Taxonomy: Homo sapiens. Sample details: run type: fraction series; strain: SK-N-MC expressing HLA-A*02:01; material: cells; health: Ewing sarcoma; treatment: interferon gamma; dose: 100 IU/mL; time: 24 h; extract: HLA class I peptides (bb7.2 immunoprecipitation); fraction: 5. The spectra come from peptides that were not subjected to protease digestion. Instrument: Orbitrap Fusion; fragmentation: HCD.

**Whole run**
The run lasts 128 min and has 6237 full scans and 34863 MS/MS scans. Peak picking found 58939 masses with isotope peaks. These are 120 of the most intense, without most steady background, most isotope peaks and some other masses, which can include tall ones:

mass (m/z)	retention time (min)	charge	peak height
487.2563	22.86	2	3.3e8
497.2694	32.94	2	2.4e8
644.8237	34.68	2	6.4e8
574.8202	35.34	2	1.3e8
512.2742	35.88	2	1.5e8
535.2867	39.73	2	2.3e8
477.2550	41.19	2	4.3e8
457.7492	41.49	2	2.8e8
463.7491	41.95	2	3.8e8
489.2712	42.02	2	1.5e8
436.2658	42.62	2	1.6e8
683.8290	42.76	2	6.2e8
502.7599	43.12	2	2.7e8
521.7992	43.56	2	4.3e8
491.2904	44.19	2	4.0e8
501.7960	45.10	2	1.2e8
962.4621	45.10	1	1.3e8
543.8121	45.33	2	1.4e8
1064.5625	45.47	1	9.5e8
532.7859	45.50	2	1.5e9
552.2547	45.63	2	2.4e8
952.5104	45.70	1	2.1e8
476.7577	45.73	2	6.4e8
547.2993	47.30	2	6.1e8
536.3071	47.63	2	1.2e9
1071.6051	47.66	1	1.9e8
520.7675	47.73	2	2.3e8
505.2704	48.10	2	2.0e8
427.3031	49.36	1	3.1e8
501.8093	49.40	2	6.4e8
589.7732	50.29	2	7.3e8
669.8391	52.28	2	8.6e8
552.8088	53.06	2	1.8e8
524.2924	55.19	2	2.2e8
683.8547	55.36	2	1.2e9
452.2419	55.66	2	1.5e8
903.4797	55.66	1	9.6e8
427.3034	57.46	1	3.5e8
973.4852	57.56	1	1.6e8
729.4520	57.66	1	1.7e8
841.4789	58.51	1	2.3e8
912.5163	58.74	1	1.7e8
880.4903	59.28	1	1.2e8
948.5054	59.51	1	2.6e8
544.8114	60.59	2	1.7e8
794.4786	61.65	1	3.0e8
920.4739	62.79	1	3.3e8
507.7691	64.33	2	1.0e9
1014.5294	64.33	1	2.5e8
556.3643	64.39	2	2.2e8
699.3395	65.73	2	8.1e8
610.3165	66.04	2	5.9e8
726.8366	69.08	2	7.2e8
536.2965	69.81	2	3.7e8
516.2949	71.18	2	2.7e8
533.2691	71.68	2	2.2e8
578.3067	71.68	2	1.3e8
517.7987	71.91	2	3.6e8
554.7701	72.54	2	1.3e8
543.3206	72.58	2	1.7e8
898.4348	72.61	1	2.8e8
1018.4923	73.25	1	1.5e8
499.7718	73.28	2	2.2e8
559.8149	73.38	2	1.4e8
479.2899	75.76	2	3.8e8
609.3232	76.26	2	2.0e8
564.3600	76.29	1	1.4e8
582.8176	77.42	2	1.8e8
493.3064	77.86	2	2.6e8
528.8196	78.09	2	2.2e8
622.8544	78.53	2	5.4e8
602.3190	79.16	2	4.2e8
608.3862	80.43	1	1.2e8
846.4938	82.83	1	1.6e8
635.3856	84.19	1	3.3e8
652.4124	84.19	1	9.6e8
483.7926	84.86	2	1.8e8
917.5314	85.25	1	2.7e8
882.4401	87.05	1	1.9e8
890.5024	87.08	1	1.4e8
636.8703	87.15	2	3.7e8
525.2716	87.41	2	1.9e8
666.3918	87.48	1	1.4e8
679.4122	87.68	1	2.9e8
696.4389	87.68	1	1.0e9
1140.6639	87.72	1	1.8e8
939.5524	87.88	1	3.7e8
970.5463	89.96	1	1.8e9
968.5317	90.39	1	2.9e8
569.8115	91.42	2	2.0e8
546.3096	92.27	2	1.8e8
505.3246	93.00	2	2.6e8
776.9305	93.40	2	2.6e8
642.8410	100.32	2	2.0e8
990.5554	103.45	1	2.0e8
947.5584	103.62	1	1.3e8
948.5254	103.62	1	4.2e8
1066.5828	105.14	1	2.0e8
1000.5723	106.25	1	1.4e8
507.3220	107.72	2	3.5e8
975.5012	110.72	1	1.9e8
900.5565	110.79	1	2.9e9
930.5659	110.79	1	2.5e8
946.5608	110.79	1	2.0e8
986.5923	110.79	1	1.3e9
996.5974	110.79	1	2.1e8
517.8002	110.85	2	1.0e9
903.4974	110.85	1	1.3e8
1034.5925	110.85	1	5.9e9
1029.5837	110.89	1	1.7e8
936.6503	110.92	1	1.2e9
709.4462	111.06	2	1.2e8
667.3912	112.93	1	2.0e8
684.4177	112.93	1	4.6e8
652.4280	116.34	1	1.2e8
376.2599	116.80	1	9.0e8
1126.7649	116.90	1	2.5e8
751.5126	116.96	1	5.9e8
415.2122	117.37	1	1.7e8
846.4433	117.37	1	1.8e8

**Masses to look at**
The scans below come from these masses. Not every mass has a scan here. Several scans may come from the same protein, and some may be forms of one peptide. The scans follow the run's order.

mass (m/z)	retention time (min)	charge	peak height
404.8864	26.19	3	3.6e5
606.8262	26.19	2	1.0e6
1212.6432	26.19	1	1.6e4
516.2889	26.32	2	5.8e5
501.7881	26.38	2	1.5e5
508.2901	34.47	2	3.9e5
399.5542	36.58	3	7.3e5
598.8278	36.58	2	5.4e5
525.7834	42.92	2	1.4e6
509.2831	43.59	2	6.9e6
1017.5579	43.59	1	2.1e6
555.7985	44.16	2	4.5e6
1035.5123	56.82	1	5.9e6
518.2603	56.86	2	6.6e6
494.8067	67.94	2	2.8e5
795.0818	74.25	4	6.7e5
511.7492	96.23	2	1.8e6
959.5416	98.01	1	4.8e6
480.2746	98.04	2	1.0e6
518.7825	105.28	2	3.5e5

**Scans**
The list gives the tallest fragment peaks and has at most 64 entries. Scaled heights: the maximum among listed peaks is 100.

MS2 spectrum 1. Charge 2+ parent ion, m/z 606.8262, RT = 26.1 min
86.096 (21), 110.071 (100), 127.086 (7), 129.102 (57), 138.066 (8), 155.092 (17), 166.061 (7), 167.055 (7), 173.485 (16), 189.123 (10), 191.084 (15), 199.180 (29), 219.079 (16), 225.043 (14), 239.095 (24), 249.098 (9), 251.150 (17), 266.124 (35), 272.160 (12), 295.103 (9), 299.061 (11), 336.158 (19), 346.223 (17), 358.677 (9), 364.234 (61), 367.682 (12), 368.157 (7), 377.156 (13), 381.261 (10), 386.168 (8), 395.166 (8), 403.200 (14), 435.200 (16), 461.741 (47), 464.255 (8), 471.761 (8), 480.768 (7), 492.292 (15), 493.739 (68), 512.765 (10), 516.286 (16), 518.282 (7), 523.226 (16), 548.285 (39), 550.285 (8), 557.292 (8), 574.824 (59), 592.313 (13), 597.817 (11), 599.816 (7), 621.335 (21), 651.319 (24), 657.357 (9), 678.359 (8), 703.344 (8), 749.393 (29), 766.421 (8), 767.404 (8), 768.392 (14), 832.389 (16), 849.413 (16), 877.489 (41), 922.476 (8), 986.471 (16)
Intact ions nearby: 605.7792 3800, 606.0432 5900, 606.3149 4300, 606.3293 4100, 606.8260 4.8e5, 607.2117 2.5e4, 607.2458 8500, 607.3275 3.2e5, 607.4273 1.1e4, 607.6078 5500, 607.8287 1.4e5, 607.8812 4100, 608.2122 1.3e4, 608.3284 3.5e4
Leading candidate: LLHQEGAKM[Oxidation]AV (prob. 0.99)
Protein: Catenin beta-1 (CTNNB1, P35222)
Peak annotations:
86.096 21 imm(L/I)
110.071 100 imm(H)
127.086 7 ?
129.102 57 ?
138.066 8 ?
155.092 17 ?
166.061 7 ?
167.055 7 ?
173.485 16 ?
189.123 10 y2
191.084 15 internal M[Oxidation]A-CO
199.180 29 a2
219.079 16 internal M[Oxidation]A
225.043 14 ?
239.095 24 ?
249.098 9 ?
251.150 17 internal LH
266.124 35 internal HQ
272.160 12 y3-CH4SO
295.103 9 ?
299.061 11 ?
336.158 19 y3
346.223 17 b3-H2O
358.677 9 ?
364.234 61 b3
367.682 12 ?
368.157 7 ?
377.156 13 internal HQE-H2O
381.261 10 ?
386.168 8 internal QEGA
395.166 8 internal HQE
403.200 14 ?
435.200 16 ?
461.741 47 y9-CH4SO^2
464.255 8 y4
471.761 8 ?
480.768 7 ?
492.292 15 b4
493.739 68 y9^2
512.765 10 b9^2
516.286 16 ?
518.282 7 y10-CH4SO^2
523.226 16 ?
548.285 39 b10^2
550.285 8 y10^2
557.292 8 ?
574.824 59 prec-CH4SO^2
592.313 13 y6
597.817 11 prec-H2O^2
599.816 7 ?
621.335 21 b5
651.319 24 ?
657.357 9 y7-CH4SO
678.359 8 b6
703.344 8 y7-H2O
749.393 29 b7
766.421 8 ?
767.404 8 ?
768.392 14 ?
832.389 16 y8-NH3
849.413 16 y8
877.489 41 b8
922.476 8 y9-CH4SO
986.471 16 y9

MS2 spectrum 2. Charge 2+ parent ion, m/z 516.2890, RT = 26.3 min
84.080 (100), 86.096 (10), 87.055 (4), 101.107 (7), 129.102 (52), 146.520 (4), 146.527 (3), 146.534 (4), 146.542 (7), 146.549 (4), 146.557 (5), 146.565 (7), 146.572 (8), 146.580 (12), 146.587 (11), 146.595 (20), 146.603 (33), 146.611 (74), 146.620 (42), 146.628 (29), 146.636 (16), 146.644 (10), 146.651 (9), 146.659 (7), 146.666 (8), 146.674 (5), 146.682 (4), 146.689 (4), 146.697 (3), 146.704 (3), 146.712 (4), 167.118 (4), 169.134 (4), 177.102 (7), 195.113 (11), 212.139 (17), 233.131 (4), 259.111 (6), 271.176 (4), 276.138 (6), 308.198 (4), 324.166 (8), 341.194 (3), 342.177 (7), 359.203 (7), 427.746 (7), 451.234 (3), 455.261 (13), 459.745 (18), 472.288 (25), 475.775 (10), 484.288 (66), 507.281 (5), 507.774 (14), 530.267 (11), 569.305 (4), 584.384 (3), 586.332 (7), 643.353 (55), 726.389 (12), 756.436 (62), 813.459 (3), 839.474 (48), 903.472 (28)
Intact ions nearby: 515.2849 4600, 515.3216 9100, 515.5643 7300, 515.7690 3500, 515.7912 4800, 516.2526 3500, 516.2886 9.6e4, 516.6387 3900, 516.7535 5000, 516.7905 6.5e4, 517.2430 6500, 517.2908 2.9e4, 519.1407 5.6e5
Leading candidate: KM[Oxidation]LGNPSRL (prob. 0.99)
Protein: Peptidyl-prolyl cis-trans isomerase FKBP8 (FKBP8, Q14318)
Peak annotations:
84.080 100 imm(K-NH3)
86.096 10 imm(L/I)
87.055 4 imm(N)
101.107 7 a1
129.102 52 ?
146.520 4 ?
146.527 3 ?
146.534 4 ?
146.542 7 ?
146.549 4 ?
146.557 5 ?
146.565 7 ?
146.572 8 ?
146.580 12 ?
146.587 11 ?
146.595 20 ?
146.603 33 ?
146.611 74 ?
146.620 42 ?
146.628 29 ?
146.636 16 ?
146.644 10 ?
146.651 9 ?
146.659 7 ?
146.666 8 ?
146.674 5 ?
146.682 4 ?
146.689 4 ?
146.697 3 ?
146.704 3 ?
146.712 4 ?
167.118 4 ?
169.134 4 ?
177.102 7 ?
195.113 11 ?
212.139 17 b2-CH4SO
233.131 4 ?
259.111 6 b2-NH3
271.176 4 y2-NH3
276.138 6 b2
308.198 4 ?
324.166 8 ?
341.194 3 internal PSR
342.177 7 ?
359.203 7 ?
427.746 7 ?
451.234 3 ?
455.261 13 y4-NH3
459.745 18 ?
472.288 25 y4
475.775 10 ?
484.288 66 prec-CH4SO^2
507.281 5 prec-H2O^2
507.774 14 prec-NH3^2
530.267 11 ?
569.305 4 y5-NH3
584.384 3 ?
586.332 7 y5
643.353 55 y6
726.389 12 ?
756.436 62 y7
813.459 3 ?
839.474 48 y8-CH4SO
903.472 28 y8

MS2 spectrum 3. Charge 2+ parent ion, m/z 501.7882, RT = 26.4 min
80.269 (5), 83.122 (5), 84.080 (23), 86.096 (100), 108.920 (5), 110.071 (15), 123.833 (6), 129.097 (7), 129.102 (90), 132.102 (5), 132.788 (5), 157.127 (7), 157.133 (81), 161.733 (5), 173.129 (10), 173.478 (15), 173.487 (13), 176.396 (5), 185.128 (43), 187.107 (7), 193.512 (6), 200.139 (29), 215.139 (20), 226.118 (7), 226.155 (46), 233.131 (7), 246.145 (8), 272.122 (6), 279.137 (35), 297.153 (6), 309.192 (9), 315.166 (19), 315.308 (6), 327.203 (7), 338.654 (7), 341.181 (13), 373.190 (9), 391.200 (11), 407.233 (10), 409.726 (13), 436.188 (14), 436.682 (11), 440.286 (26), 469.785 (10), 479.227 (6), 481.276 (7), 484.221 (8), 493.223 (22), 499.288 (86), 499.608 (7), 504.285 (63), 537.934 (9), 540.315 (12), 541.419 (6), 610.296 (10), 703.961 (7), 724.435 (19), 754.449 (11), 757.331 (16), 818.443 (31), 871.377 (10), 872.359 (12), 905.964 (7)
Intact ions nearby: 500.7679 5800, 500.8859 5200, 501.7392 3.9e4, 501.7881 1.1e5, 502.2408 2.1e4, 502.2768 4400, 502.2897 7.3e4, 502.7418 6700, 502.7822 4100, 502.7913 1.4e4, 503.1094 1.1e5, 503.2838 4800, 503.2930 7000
Leading candidate: ALAKDPKM[Oxidation]L (prob. 0.85)
Protein: Iroquois-class homeodomain protein IRX-5 (IRX5, P78411)
Peak annotations:
80.269 5 ?
83.122 5 ?
84.080 23 imm(K-NH3)
86.096 100 imm(L/I)
108.920 5 ?
110.071 15 ?
123.833 6 ?
129.097 7 ?
129.102 90 ?
132.102 5 y1
132.788 5 ?
157.127 7 ?
157.133 81 a2
161.733 5 ?
173.129 10 ?
173.478 15 ?
173.487 13 ?
176.396 5 ?
185.128 43 b2
187.107 7 ?
193.512 6 ?
200.139 29 internal AK
215.139 20 y2-CH4SO
226.118 7 ?
226.155 46 internal PK
233.131 7 ?
246.145 8 ?
272.122 6 ?
279.137 35 y2
297.153 6 ?
309.192 9 ?
315.166 19 internal AKD
315.308 6 ?
327.203 7 ?
338.654 7 ?
341.181 13 internal KDP
373.190 9 internal PKM[Oxidation]
391.200 11 ?
407.233 10 y3
409.726 13 y7^2
436.188 14 ?
436.682 11 ?
440.286 26 y4-CH4SO
469.785 10 prec-CH4SO^2
479.227 6 ?
481.276 7 b5-H2O
484.221 8 ?
493.223 22 ?
499.288 86 b5
499.608 7 ?
504.285 63 y4
537.934 9 ?
540.315 12 ?
541.419 6 ?
610.296 10 ?
703.961 7 ?
724.435 19 b7
754.449 11 y7-CH4SO
757.331 16 ?
818.443 31 y7
871.377 10 ?
872.359 12 ?
905.964 7 ?

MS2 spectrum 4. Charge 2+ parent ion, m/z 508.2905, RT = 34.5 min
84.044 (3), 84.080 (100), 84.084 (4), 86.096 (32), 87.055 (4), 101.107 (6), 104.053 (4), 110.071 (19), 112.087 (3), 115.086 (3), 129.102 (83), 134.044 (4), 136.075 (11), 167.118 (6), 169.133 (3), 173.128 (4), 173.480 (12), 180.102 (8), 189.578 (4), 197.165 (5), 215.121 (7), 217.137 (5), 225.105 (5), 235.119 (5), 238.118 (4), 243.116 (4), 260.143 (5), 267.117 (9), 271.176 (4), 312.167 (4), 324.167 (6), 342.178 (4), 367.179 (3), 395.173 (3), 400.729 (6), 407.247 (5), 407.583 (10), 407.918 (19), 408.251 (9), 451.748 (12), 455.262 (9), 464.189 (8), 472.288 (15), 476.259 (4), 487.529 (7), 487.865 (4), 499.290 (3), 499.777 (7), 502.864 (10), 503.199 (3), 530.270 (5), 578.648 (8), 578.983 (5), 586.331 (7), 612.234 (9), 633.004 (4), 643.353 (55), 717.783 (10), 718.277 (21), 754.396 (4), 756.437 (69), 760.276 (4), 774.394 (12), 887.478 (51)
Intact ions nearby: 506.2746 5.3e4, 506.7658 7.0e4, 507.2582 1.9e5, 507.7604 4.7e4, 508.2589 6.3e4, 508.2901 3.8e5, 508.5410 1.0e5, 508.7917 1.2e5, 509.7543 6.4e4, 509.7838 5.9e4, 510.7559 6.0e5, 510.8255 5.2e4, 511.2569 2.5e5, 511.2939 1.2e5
Compared with scan 2, the neutral mass is about 16.00 Da lighter. Recurring here: that scan's y4, y5, y6 and y7. Moved by the same mass: scan 2's b2 to 260.14, y8 to 887.48.
Leading candidate: KMLGNPSRL (prob. 0.99)
Protein: Peptidyl-prolyl cis-trans isomerase FKBP8 (FKBP8, Q14318)
Peak annotations:
84.044 3 ?
84.080 100 imm(K-NH3)
84.084 4 ?
86.096 32 imm(L/I)
87.055 4 imm(N)
101.107 6 a1
104.053 4 imm(M)
110.071 19 ?
112.087 3 imm(R-NH3)
115.086 3 ?
129.102 83 ?
134.044 4 ?
136.075 11 ?
167.118 6 ?
169.133 3 ?
173.128 4 ?
173.480 12 ?
180.102 8 ?
189.578 4 ?
197.165 5 ?
215.121 7 ?
217.137 5 ?
225.105 5 ?
235.119 5 ?
238.118 4 ?
243.116 4 b2-NH3
260.143 5 b2
267.117 9 ?
271.176 4 y2-NH3
312.167 4 ?
324.167 6 ?
342.178 4 ?
367.179 3 ?
395.173 3 ?
400.729 6 ?
407.247 5 ?
407.583 10 ?
407.918 19 ?
408.251 9 ?
451.748 12 ?
455.262 9 y4-NH3
464.189 8 ?
472.288 15 y4
476.259 4 ?
487.529 7 ?
487.865 4 ?
499.290 3 prec-H2O^2
499.777 7 prec-NH3^2
502.864 10 ?
503.199 3 ?
530.270 5 ?
578.648 8 ?
578.983 5 ?
586.331 7 y5
612.234 9 ?
633.004 4 ?
643.353 55 y6
717.783 10 ?
718.277 21 ?
754.396 4 ?
756.437 69 y7
760.276 4 ?
774.394 12 ?
887.478 51 y8

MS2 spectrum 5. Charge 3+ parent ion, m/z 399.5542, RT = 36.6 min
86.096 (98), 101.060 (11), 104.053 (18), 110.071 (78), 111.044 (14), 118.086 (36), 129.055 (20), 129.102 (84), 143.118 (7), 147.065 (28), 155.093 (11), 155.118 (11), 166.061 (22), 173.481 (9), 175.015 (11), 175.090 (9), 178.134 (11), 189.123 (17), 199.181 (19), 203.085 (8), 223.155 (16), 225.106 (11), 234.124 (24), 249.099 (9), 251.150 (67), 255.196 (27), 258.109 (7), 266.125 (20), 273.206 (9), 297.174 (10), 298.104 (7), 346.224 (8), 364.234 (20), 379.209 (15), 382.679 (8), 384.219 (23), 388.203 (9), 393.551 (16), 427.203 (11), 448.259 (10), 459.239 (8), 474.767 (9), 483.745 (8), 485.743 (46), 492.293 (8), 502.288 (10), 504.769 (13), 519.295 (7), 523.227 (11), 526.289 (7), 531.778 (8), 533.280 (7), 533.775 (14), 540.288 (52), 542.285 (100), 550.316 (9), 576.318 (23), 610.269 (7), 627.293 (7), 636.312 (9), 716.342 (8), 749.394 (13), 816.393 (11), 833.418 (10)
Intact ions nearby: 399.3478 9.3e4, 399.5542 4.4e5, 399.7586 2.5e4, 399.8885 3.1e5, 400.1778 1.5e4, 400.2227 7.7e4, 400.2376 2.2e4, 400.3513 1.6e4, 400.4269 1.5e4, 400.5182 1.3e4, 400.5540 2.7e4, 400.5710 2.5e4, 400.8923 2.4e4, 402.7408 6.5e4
Compared with scan 1, the neutral mass is about 16.00 Da lighter. Shared peaks include that scan's b3, b4, b7 and y2. Shifted by that mass, divided by the ion's charge: scan 1's b9^2 to 504.77, b10^2 to 540.29, y4 to 448.26, y6 to 576.32, y8 to 833.42.
Leading candidate: LLHQEGAKMAV (prob. 0.99)
Protein: Catenin beta-1 (CTNNB1, P35222)
Peak annotations:
86.096 98 imm(L/I)
101.060 11 ?
104.053 18 imm(M)
110.071 78 imm(H)
111.044 14 ?
118.086 36 y1
129.055 20 ?
129.102 84 ?
143.118 7 ?
147.065 28 ?
155.093 11 ?
155.118 11 ?
166.061 22 ?
173.481 9 ?
175.015 11 ?
175.090 9 internal MA-CO
178.134 11 ?
189.123 17 y2
199.181 19 a2
203.085 8 internal MA
223.155 16 internal LH-CO
225.106 11 ?
234.124 24 ?
249.099 9 ?
251.150 67 internal LH
255.196 27 ?
258.109 7 internal QE
266.125 20 internal HQ
273.206 9 ?
297.174 10 ?
298.104 7 ?
346.224 8 b3-H2O
364.234 20 b3
379.209 15 internal LHQ
382.679 8 ?
384.219 23 ?
388.203 9 internal GAKM
393.551 16 prec-H2O^3
427.203 11 ?
448.259 10 y4
459.239 8 ?
474.767 9 ?
483.745 8 ?
485.743 46 y9^2
492.293 8 b4
502.288 10 ?
504.769 13 b9^2
519.295 7 y5
523.227 11 ?
526.289 7 ?
531.778 8 b10-NH3^2
533.280 7 y10-H2O^2
533.775 14 y10-NH3^2
540.288 52 b10^2
542.285 100 y10^2
550.316 9 ?
576.318 23 y6
610.269 7 ?
627.293 7 ?
636.312 9 ?
716.342 8 ?
749.394 13 b7
816.393 11 y8-NH3
833.418 10 y8

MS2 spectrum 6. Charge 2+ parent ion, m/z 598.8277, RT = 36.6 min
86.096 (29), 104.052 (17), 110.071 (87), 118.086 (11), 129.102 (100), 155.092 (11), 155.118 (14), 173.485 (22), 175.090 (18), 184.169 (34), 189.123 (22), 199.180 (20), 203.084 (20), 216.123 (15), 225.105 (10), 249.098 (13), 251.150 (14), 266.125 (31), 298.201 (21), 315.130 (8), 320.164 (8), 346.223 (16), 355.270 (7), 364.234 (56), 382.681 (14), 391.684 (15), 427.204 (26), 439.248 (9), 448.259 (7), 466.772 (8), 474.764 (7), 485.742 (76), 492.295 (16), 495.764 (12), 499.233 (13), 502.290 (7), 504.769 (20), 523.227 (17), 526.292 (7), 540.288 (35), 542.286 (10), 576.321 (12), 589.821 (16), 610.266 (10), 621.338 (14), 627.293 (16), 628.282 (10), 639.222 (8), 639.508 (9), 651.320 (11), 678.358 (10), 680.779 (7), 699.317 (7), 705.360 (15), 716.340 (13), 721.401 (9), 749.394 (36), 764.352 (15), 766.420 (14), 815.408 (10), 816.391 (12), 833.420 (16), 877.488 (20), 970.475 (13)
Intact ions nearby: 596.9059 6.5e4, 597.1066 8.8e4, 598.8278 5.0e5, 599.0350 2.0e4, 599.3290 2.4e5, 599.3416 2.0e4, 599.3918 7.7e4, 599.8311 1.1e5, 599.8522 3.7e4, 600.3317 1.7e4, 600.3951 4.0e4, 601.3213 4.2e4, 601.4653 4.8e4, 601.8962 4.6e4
The same neutral mass as scan 5, in a different charge state and at about the same time. Recurring here: scan 5's b10^2, y1, y2, y4, y6, y8, y9^2 and y10^2.
Leading candidate: LLHQEGAKMAV (prob. 0.99)
Protein: Catenin beta-1 (CTNNB1, P35222)
Peak annotations:
86.096 29 imm(L/I)
104.052 17 imm(M)
110.071 87 imm(H)
118.086 11 y1
129.102 100 ?
155.092 11 ?
155.118 14 ?
173.485 22 ?
175.090 18 internal MA-CO
184.169 34 ?
189.123 22 y2
199.180 20 a2
203.084 20 internal MA
216.123 15 ?
225.105 10 ?
249.098 13 ?
251.150 14 internal LH
266.125 31 internal HQ
298.201 21 ?
315.130 8 internal QEG
320.164 8 y3
346.223 16 b3-H2O
355.270 7 ?
364.234 56 b3
382.681 14 ?
391.684 15 ?
427.204 26 ?
439.248 9 b8^2
448.259 7 y4
466.772 8 ?
474.764 7 ?
485.742 76 y9^2
492.295 16 b4
495.764 12 b9-H2O^2
499.233 13 ?
502.290 7 ?
504.769 20 b9^2
523.227 17 ?
526.292 7 ?
540.288 35 b10^2
542.286 10 y10^2
576.321 12 y6
589.821 16 prec-H2O^2
610.266 10 ?
621.338 14 b5
627.293 16 ?
628.282 10 ?
639.222 8 ?
639.508 9 ?
651.320 11 ?
678.358 10 b6
680.779 7 ?
699.317 7 ?
705.360 15 y7
716.340 13 ?
721.401 9 a7
749.394 36 b7
764.352 15 ?
766.420 14 ?
815.408 10 y8-H2O
816.391 12 y8-NH3
833.420 16 y8
877.488 20 b8
970.475 13 y9

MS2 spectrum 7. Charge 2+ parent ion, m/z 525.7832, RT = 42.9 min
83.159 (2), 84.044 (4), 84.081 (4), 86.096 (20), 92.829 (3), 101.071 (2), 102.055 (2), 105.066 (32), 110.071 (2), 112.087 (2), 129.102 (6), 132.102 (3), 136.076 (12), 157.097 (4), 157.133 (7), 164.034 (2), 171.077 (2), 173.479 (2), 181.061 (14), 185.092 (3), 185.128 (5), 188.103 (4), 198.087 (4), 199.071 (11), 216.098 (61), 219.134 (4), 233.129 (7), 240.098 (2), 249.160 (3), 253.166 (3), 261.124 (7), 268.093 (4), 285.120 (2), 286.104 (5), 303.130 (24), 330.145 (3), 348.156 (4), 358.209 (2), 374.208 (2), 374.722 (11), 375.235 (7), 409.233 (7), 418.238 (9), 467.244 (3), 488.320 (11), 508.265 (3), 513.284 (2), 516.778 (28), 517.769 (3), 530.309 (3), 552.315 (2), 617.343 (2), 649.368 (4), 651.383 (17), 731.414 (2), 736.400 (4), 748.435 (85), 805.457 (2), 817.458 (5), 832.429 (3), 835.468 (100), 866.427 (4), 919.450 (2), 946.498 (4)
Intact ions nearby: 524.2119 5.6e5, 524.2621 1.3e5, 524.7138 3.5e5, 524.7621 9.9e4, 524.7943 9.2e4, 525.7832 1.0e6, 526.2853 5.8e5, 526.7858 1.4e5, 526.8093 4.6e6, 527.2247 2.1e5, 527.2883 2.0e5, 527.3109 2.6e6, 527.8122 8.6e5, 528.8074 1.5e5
Leading candidate: SQSPYLRTV (prob. 0.99)
Protein: Protein O-GlcNAcase (OGA, O60502)
Peak annotations:
83.159 2 ?
84.044 4 imm(Q-NH3)
84.081 4 ?
86.096 20 imm(L/I)
92.829 3 ?
101.071 2 imm(Q)
102.055 2 ?
105.066 32 ?
110.071 2 ?
112.087 2 imm(R-NH3)
129.102 6 ?
132.102 3 ?
136.076 12 imm(Y)
157.097 4 internal SP-CO
157.133 7 ?
164.034 2 ?
171.077 2 ?
173.479 2 ?
181.061 14 ?
185.092 3 internal SP
185.128 5 ?
188.103 4 a2
198.087 4 b2-H2O
199.071 11 b2-NH3
216.098 61 b2
219.134 4 y2
233.129 7 internal PY-CO
240.098 2 ?
249.160 3 ?
253.166 3 ?
261.124 7 internal PY
268.093 4 ?
285.120 2 b3-H2O
286.104 5 b3-NH3
303.130 24 b3
330.145 3 internal SPY-H2O
348.156 4 internal SPY
358.209 2 y3-NH3
374.208 2 internal PYL
374.722 11 y6^2
375.235 7 y3
409.233 7 y7-H2O^2
418.238 9 y7^2
467.244 3 b8^2
488.320 11 y4
508.265 3 ?
513.284 2 ?
516.778 28 prec-H2O^2
517.769 3 ?
530.309 3 internal PYLR
552.315 2 ?
617.343 2 ?
649.368 4 ?
651.383 17 y5
731.414 2 y6-NH3
736.400 4 ?
748.435 85 y6
805.457 2 ?
817.458 5 y7-H2O
832.429 3 b7
835.468 100 y7
866.427 4 ?
919.450 2 ?
946.498 4 y8-NH3

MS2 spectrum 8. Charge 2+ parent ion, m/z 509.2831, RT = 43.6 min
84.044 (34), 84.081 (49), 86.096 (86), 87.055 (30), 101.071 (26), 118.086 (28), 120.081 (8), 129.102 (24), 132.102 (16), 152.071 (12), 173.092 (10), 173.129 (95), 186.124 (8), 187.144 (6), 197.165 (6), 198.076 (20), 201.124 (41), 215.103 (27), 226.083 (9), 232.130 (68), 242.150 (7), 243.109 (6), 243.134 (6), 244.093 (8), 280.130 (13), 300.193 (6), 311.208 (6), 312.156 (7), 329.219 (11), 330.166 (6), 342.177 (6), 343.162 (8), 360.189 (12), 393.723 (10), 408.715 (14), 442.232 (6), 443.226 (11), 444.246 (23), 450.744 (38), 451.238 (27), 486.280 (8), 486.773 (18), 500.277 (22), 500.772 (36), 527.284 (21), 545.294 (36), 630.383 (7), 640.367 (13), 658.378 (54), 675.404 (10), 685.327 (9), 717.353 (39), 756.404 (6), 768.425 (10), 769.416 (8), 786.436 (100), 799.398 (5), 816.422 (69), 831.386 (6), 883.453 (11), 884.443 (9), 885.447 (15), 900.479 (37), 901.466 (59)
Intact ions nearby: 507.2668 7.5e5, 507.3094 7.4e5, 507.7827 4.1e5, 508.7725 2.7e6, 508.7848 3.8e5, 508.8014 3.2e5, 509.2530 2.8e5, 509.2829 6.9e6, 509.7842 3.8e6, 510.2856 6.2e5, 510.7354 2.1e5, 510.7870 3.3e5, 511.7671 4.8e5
Leading candidate: KSLDTLQNV (prob. 0.99)
Protein: Protein Daple (CCDC88C, Q9P219)
Peak annotations:
84.044 34 imm(Q-NH3)
84.081 49 imm(K-NH3)
86.096 86 imm(L/I)
87.055 30 imm(N)
101.071 26 imm(Q)
118.086 28 y1
120.081 8 ?
129.102 24 ?
132.102 16 ?
152.071 12 ?
173.092 10 ?
173.129 95 ?
186.124 8 ?
187.144 6 ?
197.165 6 ?
198.076 20 ?
201.124 41 ?
215.103 27 y2-NH3
226.083 9 ?
232.130 68 y2
242.150 7 internal LQ
243.109 6 internal QN
243.134 6 ?
244.093 8 ?
280.130 13 ?
300.193 6 ?
311.208 6 b3-H2O
312.156 7 internal LDT-H2O
329.219 11 b3
330.166 6 internal LDT
342.177 6 y3-H2O
343.162 8 y3-NH3
360.189 12 y3
393.723 10 b7^2
408.715 14 ?
442.232 6 b8-NH3^2
443.226 11 ?
444.246 23 b4
450.744 38 b8^2
451.238 27 ?
486.280 8 ?
486.773 18 ?
500.277 22 prec-H2O^2
500.772 36 prec-NH3^2
527.284 21 b5-H2O
545.294 36 b5
630.383 7 a6
640.367 13 b6-H2O
658.378 54 b6
675.404 10 ?
685.327 9 ?
717.353 39 ?
756.404 6 ?
768.425 10 b7-H2O
769.416 8 b7-NH3
786.436 100 b7
799.398 5 ?
816.422 69 ?
831.386 6 ?
883.453 11 b8-NH3
884.443 9 ?
885.447 15 ?
900.479 37 b8
901.466 59 ?
Likely also present: SLVGRENEL/2 at m/z 508.77, with y1 = 132.10, b2 = 201.12, b3 = 300.19, y6 = 717.35, b7 = 756.40, y7 = 816.42, b8 = 885.45

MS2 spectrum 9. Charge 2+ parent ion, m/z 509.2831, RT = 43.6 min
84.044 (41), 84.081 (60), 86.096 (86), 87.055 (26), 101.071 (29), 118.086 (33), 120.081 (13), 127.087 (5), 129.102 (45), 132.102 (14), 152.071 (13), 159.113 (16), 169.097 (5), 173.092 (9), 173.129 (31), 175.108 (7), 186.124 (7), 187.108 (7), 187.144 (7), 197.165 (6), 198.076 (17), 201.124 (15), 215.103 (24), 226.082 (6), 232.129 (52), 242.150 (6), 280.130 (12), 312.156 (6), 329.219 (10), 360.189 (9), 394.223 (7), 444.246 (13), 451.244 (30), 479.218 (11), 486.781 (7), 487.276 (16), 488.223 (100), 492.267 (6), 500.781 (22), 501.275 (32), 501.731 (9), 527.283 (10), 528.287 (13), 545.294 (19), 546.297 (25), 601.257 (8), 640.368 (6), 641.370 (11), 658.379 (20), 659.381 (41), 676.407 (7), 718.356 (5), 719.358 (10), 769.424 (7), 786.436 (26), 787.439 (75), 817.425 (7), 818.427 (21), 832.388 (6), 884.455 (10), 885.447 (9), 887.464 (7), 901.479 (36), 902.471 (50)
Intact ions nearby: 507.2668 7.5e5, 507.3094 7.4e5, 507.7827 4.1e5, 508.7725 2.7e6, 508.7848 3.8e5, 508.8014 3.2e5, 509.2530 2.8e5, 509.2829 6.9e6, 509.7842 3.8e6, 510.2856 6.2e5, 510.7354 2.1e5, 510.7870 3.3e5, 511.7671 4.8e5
The same precursor as scan 8 and at about the same time. Shared peaks include scan 8's b3, b4, b5, b6, b7, y1, y2 and y3.
Leading candidate: KSLDTLQNV (prob. 0.99)
Protein: Protein Daple (CCDC88C, Q9P219)
Peak annotations:
84.044 41 imm(Q-NH3)
84.081 60 imm(K-NH3)
86.096 86 imm(L/I)
87.055 26 imm(N)
101.071 29 imm(Q)
118.086 33 y1
120.081 13 ?
127.087 5 ?
129.102 45 ?
132.102 14 ?
152.071 13 ?
159.113 16 ?
169.097 5 ?
173.092 9 ?
173.129 31 ?
175.108 7 ?
186.124 7 ?
187.108 7 ?
187.144 7 ?
197.165 6 ?
198.076 17 ?
201.124 15 ?
215.103 24 y2-NH3
226.082 6 ?
232.129 52 y2
242.150 6 ?
280.130 12 ?
312.156 6 ?
329.219 10 b3
360.189 9 y3
394.223 7 ?
444.246 13 b4
451.244 30 ?
479.218 11 ?
486.781 7 ?
487.276 16 ?
488.223 100 ?
492.267 6 ?
500.781 22 ?
501.275 32 ?
501.731 9 ?
527.283 10 b5-H2O
528.287 13 ?
545.294 19 b5
546.297 25 ?
601.257 8 ?
640.368 6 b6-H2O
641.370 11 ?
658.379 20 b6
659.381 41 ?
676.407 7 ?
718.356 5 ?
719.358 10 ?
769.424 7 ?
786.436 26 b7
787.439 75 ?
817.425 7 ?
818.427 21 ?
832.388 6 ?
884.455 10 ?
885.447 9 ?
887.464 7 ?
901.479 36 ?
902.471 50 ?

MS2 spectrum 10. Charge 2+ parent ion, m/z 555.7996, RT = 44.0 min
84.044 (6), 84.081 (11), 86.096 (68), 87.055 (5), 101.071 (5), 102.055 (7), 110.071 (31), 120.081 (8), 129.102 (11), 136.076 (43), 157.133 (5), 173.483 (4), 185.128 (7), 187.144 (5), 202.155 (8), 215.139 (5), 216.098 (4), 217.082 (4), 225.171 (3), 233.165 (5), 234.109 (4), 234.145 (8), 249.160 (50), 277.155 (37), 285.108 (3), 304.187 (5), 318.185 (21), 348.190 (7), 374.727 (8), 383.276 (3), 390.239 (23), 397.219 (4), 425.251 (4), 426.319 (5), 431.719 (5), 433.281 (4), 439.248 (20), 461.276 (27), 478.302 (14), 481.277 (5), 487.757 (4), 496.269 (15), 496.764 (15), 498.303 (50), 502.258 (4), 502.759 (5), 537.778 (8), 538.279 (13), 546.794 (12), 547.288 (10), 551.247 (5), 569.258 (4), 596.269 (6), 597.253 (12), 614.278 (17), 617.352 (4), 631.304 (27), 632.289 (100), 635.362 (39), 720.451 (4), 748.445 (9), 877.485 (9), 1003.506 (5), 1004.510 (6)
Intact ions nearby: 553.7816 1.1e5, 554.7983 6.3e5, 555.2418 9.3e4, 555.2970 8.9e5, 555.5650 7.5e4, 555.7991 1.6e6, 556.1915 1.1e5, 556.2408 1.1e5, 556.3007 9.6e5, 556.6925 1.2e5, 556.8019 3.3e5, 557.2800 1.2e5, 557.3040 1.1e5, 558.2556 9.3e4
Leading candidate: RLIDHLENT (prob. 0.99)
Protein: Probable ATP-dependent RNA helicase DDX47 (DDX47, Q9H0S4)
Peak annotations:
84.044 6 imm(E-H2O)
84.081 11 ?
86.096 68 imm(L/I)
87.055 5 imm(N)
101.071 5 ?
102.055 7 y1-H2O
110.071 31 imm(H)
120.081 8 ?
129.102 11 ?
136.076 43 ?
157.133 5 ?
173.483 4 ?
185.128 7 ?
187.144 5 ?
202.155 8 ?
215.139 5 ?
216.098 4 y2-H2O
217.082 4 y2-NH3
225.171 3 ?
233.165 5 ?
234.109 4 y2
234.145 8 ?
249.160 50 ?
277.155 37 ?
285.108 3 ?
304.187 5 ?
318.185 21 b5^2
348.190 7 ?
374.727 8 b6^2
383.276 3 b3
390.239 23 ?
397.219 4 ?
425.251 4 ?
426.319 5 ?
431.719 5 ?
433.281 4 ?
439.248 20 b7^2
461.276 27 ?
478.302 14 ?
481.277 5 b4-NH3
487.757 4 b8-NH3^2
496.269 15 b8^2
496.764 15 ?
498.303 50 b4
502.258 4 ?
502.759 5 ?
537.778 8 ?
538.279 13 ?
546.794 12 prec-H2O^2
547.288 10 prec-NH3^2
551.247 5 ?
569.258 4 ?
596.269 6 y5-NH3
597.253 12 ?
614.278 17 ?
617.352 4 b5-H2O
631.304 27 ?
632.289 100 ?
635.362 39 b5
720.451 4 a6
748.445 9 b6
877.485 9 b7
1003.506 5 ?
1004.510 6 ?

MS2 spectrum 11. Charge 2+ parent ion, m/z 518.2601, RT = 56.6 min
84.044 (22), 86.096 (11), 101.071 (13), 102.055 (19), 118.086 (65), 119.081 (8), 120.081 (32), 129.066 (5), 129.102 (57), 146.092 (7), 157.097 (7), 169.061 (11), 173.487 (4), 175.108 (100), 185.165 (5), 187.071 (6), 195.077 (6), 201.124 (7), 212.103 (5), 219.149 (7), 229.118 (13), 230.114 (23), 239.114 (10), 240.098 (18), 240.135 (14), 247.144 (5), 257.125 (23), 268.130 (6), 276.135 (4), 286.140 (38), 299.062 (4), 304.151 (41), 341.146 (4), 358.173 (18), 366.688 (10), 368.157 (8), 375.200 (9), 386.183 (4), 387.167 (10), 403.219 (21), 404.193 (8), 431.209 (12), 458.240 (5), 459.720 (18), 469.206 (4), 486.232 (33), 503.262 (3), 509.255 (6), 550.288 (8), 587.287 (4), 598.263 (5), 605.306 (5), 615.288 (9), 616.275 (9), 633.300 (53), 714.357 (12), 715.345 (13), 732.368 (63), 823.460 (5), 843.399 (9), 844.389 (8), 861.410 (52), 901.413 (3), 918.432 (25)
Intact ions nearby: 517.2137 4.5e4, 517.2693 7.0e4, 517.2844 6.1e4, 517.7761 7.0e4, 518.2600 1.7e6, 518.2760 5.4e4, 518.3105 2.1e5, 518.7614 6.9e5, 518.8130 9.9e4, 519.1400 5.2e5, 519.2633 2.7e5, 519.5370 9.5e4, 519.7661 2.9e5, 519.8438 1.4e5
Leading candidate: TQQQFVEGV (prob. 0.90) or QTQQFVEGV (prob. 0.10)
The order of two neighbouring residues is in doubt.
Protein: Catenin beta-1 (CTNNB1, P35222)
Peak annotations, assuming the first:
84.044 22 imm(E-H2O)
86.096 11 ?
101.071 13 imm(Q)
102.055 19 imm(E)
118.086 65 y1
119.081 8 ?
120.081 32 imm(F)
129.066 5 ?
129.102 57 ?
146.092 7 ?
157.097 7 y2-H2O
169.061 11 internal EG-H2O
173.487 4 ?
175.108 100 y2
185.165 5 ?
187.071 6 internal EG
195.077 6 ?
201.124 7 internal VE-CO
212.103 5 b2-H2O
219.149 7 internal FV-CO
229.118 13 internal VE
230.114 23 b2
239.114 10 ?
240.098 18 ?
240.135 14 ?
247.144 5 internal FV
257.125 23 internal QQ
268.130 6 ?
276.135 4 internal QF
286.140 38 y3-H2O
299.062 4 ?
304.151 41 y3
341.146 4 b3-NH3
358.173 18 b3
366.688 10 ?
368.157 8 ?
375.200 9 internal QFV
386.183 4 ?
387.167 10 ?
403.219 21 y4
404.193 8 internal QQF
431.209 12 ?
458.240 5 a4
459.720 18 ?
469.206 4 b4-NH3
486.232 33 b4
503.262 3 internal QQFV
509.255 6 prec-H2O^2
550.288 8 y5
587.287 4 ?
598.263 5 ?
605.306 5 a5
615.288 9 b5-H2O
616.275 9 b5-NH3
633.300 53 b5
714.357 12 b6-H2O
715.345 13 b6-NH3
732.368 63 b6
823.460 5 ?
843.399 9 b7-H2O
844.389 8 b7-NH3
861.410 52 b7
901.413 3 b8-NH3
918.432 25 b8

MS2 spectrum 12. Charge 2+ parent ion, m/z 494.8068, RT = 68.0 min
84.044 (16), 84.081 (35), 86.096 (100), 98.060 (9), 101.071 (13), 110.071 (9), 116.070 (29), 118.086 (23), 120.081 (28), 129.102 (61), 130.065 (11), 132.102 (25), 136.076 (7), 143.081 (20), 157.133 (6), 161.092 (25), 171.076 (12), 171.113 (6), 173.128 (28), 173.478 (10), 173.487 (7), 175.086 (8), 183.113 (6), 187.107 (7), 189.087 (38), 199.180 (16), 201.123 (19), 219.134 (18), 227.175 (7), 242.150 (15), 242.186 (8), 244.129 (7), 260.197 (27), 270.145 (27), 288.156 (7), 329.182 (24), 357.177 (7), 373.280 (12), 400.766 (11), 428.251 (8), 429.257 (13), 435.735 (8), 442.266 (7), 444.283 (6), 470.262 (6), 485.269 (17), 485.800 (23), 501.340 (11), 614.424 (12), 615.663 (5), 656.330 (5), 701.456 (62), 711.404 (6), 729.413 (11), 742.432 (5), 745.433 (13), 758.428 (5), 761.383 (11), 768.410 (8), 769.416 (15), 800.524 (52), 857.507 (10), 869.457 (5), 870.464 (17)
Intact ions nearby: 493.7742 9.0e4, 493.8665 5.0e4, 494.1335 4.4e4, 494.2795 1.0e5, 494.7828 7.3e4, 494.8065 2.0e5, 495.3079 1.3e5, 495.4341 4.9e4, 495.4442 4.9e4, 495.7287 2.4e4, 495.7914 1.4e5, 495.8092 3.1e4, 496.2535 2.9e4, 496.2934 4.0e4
Leading candidate: STVSIQIKL (prob. 0.99)
Protein: Protein O-GlcNAcase (OGA, O60502)
Peak annotations:
84.044 16 imm(Q-NH3)
84.081 35 imm(K-NH3)
86.096 100 imm(L/I)
98.060 9 ?
101.071 13 imm(Q)
110.071 9 ?
116.070 29 ?
118.086 23 ?
120.081 28 ?
129.102 61 ?
130.065 11 ?
132.102 25 y1
136.076 7 ?
143.081 20 ?
157.133 6 ?
161.092 25 a2
171.076 12 b2-H2O
171.113 6 ?
173.128 28 internal TV-CO
173.478 10 ?
173.487 7 ?
175.086 8 ?
183.113 6 internal TV-H2O
187.107 7 internal VS
189.087 38 b2
199.180 16 ?
201.123 19 internal TV
219.134 18 ?
227.175 7 ?
242.150 15 internal IQ
242.186 8 y2-H2O
244.129 7 ?
260.197 27 y2
270.145 27 b3-H2O
288.156 7 b3
329.182 24 internal SIQ
357.177 7 b4-H2O
373.280 12 y3
400.766 11 y7^2
428.251 8 internal VSIQ
429.257 13 b8^2
435.735 8 ?
442.266 7 internal SIQI
444.283 6 ?
470.262 6 b5-H2O
485.269 17 ?
485.800 23 prec-H2O^2
501.340 11 y4
614.424 12 y5
615.663 5 ?
656.330 5 ?
701.456 62 y6
711.404 6 b7-H2O
729.413 11 b7
742.432 5 ?
745.433 13 ?
758.428 5 ?
761.383 11 ?
768.410 8 ?
769.416 15 ?
800.524 52 y7
857.507 10 b8
869.457 5 ?
870.464 17 ?

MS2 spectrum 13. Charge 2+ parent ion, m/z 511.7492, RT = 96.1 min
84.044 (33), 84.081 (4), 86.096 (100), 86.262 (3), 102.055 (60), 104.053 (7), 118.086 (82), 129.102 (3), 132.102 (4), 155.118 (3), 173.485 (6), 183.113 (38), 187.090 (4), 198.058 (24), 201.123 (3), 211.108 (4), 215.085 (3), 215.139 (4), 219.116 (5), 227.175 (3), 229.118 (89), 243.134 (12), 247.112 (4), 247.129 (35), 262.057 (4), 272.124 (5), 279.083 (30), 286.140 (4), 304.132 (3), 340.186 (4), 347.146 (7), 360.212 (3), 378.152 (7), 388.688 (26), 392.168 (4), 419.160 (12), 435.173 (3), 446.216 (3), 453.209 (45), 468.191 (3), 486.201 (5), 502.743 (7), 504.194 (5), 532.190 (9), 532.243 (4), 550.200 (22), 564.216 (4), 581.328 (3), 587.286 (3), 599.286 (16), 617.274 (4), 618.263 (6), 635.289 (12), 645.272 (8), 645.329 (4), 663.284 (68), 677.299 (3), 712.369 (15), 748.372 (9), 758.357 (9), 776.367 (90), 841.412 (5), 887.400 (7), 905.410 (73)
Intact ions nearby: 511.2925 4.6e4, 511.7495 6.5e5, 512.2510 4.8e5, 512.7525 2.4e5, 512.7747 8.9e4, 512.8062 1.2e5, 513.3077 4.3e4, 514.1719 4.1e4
Leading candidate: MM[Oxidation]VGDLLEV (prob. 0.55) or M[Oxidation]MVGDLLEV (prob. 0.45)
These differ only in where the modification sits.
Protein: Lysine-specific demethylase 5A (KDM5A, P29375)
Peak annotations, assuming the first:
84.044 33 imm(E-H2O)
84.081 4 ?
86.096 100 imm(L/I)
86.262 3 ?
102.055 60 imm(E)
104.053 7 imm(M)
118.086 82 y1
129.102 3 ?
132.102 4 ?
155.118 3 ?
173.485 6 ?
183.113 38 ?
187.090 4 ?
198.058 24 ?
201.123 3 ?
211.108 4 ?
215.085 3 b2-CH4SO
215.139 4 internal LE-CO
219.116 5 internal M[Oxidation]V-CO
227.175 3 internal LL
229.118 89 y2-H2O
243.134 12 internal LE
247.112 4 internal M[Oxidation]V
247.129 35 y2
262.057 4 ?
272.124 5 internal VGD
279.083 30 b2
286.140 4 internal GDL
304.132 3 internal M[Oxidation]VG
340.186 4 ?
347.146 7 ?
360.212 3 y3
378.152 7 b3
388.688 26 ?
392.168 4 ?
419.160 12 internal M[Oxidation]VGD
435.173 3 b4
446.216 3 ?
453.209 45 ?
468.191 3 ?
486.201 5 b5-CH4SO
502.743 7 prec-H2O^2
504.194 5 ?
532.190 9 b5-H2O
532.243 4 ?
550.200 22 b5
564.216 4 ?
581.328 3 ?
587.286 3 ?
599.286 16 b6-CH4SO
617.274 4 ?
618.263 6 ?
635.289 12 a6
645.272 8 b6-H2O
645.329 4 ?
663.284 68 b6
677.299 3 ?
712.369 15 b7-CH4SO
748.372 9 a7
758.357 9 b7-H2O
776.367 90 b7
841.412 5 b8-CH4SO
887.400 7 b8-H2O
905.410 73 b8

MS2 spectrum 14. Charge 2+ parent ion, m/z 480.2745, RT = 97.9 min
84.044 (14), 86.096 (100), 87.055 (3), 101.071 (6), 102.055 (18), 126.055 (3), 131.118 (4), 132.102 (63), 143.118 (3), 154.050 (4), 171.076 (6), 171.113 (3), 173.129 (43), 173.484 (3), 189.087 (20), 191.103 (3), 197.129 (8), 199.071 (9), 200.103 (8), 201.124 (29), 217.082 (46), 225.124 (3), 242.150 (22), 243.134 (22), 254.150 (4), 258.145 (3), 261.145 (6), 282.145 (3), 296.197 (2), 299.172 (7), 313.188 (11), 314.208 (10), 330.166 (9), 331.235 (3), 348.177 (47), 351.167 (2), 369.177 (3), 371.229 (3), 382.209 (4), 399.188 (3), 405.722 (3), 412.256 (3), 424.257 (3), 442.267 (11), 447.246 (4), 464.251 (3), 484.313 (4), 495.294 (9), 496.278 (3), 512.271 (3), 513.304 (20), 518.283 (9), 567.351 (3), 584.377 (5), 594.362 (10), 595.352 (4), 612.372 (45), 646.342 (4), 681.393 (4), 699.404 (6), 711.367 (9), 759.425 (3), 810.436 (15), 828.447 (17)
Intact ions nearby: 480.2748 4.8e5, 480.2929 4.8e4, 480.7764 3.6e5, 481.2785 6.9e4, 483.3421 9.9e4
Leading candidate: SLLQAVSEL (prob. 0.99)
Protein: E3 ubiquitin-protein ligase RNF187 (RNF187, Q5TA31)
Peak annotations:
84.044 14 imm(E-H2O)
86.096 100 imm(L/I)
87.055 3 ?
101.071 6 imm(Q)
102.055 18 imm(E)
126.055 3 ?
131.118 4 ?
132.102 63 y1
143.118 3 internal AV-CO
154.050 4 ?
171.076 6 ?
171.113 3 internal AV
173.129 43 a2
173.484 3 ?
189.087 20 internal SE-CO
191.103 3 ?
197.129 8 ?
199.071 9 internal SE-H2O
200.103 8 internal QA
201.124 29 b2
217.082 46 internal SE
225.124 3 ?
242.150 22 internal LQ
243.134 22 y2-H2O
254.150 4 ?
258.145 3 internal AVS
261.145 6 y2
282.145 3 ?
296.197 2 b3-H2O
299.172 7 internal QAV
313.188 11 internal LQA
314.208 10 b3
330.166 9 y3-H2O
331.235 3 ?
348.177 47 y3
351.167 2 ?
369.177 3 ?
371.229 3 ?
382.209 4 ?
399.188 3 ?
405.722 3 ?
412.256 3 internal LQAV
424.257 3 b4-H2O
442.267 11 b4
447.246 4 y4
464.251 3 ?
484.313 4 ?
495.294 9 b5-H2O
496.278 3 b5-NH3
512.271 3 ?
513.304 20 b5
518.283 9 y5
567.351 3 ?
584.377 5 a6
594.362 10 b6-H2O
595.352 4 b6-NH3
612.372 45 b6
646.342 4 y6
681.393 4 b7-H2O
699.404 6 b7
711.367 9 ?
759.425 3 y7
810.436 15 b8-H2O
828.447 17 b8

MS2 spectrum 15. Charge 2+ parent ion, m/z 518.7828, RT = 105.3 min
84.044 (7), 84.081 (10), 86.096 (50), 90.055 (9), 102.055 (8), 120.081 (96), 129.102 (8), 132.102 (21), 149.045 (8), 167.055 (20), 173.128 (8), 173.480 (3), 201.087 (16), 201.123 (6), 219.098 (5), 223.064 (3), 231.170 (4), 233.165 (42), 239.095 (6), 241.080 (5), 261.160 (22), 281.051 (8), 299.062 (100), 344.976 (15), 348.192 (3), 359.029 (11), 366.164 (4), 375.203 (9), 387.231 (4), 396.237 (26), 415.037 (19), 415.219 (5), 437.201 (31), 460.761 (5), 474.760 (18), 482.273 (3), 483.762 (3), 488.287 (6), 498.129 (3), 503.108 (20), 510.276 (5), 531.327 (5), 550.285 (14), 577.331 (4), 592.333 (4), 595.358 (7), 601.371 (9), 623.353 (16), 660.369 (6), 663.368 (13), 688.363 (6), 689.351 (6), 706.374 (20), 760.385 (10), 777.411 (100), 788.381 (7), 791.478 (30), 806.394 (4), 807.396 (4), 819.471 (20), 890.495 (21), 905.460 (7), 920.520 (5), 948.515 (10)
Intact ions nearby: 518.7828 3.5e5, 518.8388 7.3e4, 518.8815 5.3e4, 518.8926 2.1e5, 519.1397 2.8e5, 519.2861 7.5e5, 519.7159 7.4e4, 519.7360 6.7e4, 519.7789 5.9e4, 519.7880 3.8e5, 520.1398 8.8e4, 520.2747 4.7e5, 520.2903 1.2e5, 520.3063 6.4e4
Leading candidate: SLFLDTEVL (prob. 0.70)
Protein: Pogo transposable element with ZNF domain (POGZ, Q7Z3K3), if the peptide is right
Peak annotations:
84.044 7 imm(E-H2O)
84.081 10 ?
86.096 50 imm(L/I)
90.055 9 ?
102.055 8 imm(E)
120.081 96 imm(F)
129.102 8 ?
132.102 21 y1
149.045 8 ?
167.055 20 ?
173.128 8 a2
173.480 3 ?
201.087 16 ?
201.123 6 b2
219.098 5 ?
223.064 3 ?
231.170 4 y2
233.165 42 ?
239.095 6 ?
241.080 5 ?
261.160 22 ?
281.051 8 ?
299.062 100 ?
344.976 15 ?
348.192 3 b3
359.029 11 ?
366.164 4 ?
375.203 9 ?
387.231 4 ?
396.237 26 ?
415.037 19 ?
415.219 5 ?
437.201 31 ?
460.761 5 ?
474.760 18 ?
482.273 3 ?
483.762 3 ?
488.287 6 ?
498.129 3 ?
503.108 20 ?
510.276 5 ?
531.327 5 ?
550.285 14 ?
577.331 4 ?
592.333 4 ?
595.358 7 ?
601.371 9 ?
623.353 16 ?
660.369 6 ?
663.368 13 ?
688.363 6 ?
689.351 6 ?
706.374 20 ?
760.385 10 ?
777.411 100 ?
788.381 7 b7-H2O
791.478 30 ?
806.394 4 b7
807.396 4 b7 M+1
819.471 20 ?
890.495 21 ?
905.460 7 b8
920.520 5 ?
948.515 10 ?

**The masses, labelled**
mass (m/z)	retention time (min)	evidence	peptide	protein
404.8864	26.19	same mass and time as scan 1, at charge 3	LLHQEGAKM[Oxidation]AV	CTNNB1
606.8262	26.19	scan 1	LLHQEGAKM[Oxidation]AV	CTNNB1
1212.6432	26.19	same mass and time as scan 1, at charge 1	LLHQEGAKM[Oxidation]AV	CTNNB1
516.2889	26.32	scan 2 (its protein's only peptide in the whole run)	KM[Oxidation]LGNPSRL	FKBP8 (rests on one peptide)
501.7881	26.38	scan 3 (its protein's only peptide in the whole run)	ALAKDPKM[Oxidation]L	IRX5 (rests on one peptide)
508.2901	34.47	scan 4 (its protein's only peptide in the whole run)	KMLGNPSRL	FKBP8 (rests on one peptide)
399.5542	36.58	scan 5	LLHQEGAKMAV	CTNNB1
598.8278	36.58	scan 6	LLHQEGAKMAV	CTNNB1
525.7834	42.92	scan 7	SQSPYLRTV	OGA
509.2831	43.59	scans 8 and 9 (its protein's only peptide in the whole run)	KSLDTLQNV	CCDC88C (rests on one peptide)
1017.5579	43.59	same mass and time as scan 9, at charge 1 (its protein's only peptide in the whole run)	KSLDTLQNV	CCDC88C (rests on one peptide)
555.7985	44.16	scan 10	RLIDHLENT	DDX47
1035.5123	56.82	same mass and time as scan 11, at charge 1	TQQQFVEGV	CTNNB1
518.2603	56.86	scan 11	TQQQFVEGV	CTNNB1
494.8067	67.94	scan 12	STVSIQIKL	OGA
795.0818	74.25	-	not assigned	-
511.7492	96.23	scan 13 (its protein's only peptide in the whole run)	MM[Oxidation]VGDLLEV (site uncertain)	KDM5A (rests on one peptide)
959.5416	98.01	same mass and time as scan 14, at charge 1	SLLQAVSEL	RNF187
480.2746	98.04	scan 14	SLLQAVSEL	RNF187
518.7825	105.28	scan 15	SLFLDTEVL (uncertain)	POGZ, if the peptide is right

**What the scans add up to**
- Scans 1, 5, 6 and 11: 2 peptides of Catenin beta-1 (CTNNB1, P35222). These scans cover residues 263-273 and 556-564 of its 781 residues.
- Scans 7 and 12: 2 peptides of Protein O-GlcNAcase (OGA, O60502). These scans cover residues 229-237 and 351-359 of its 916 residues.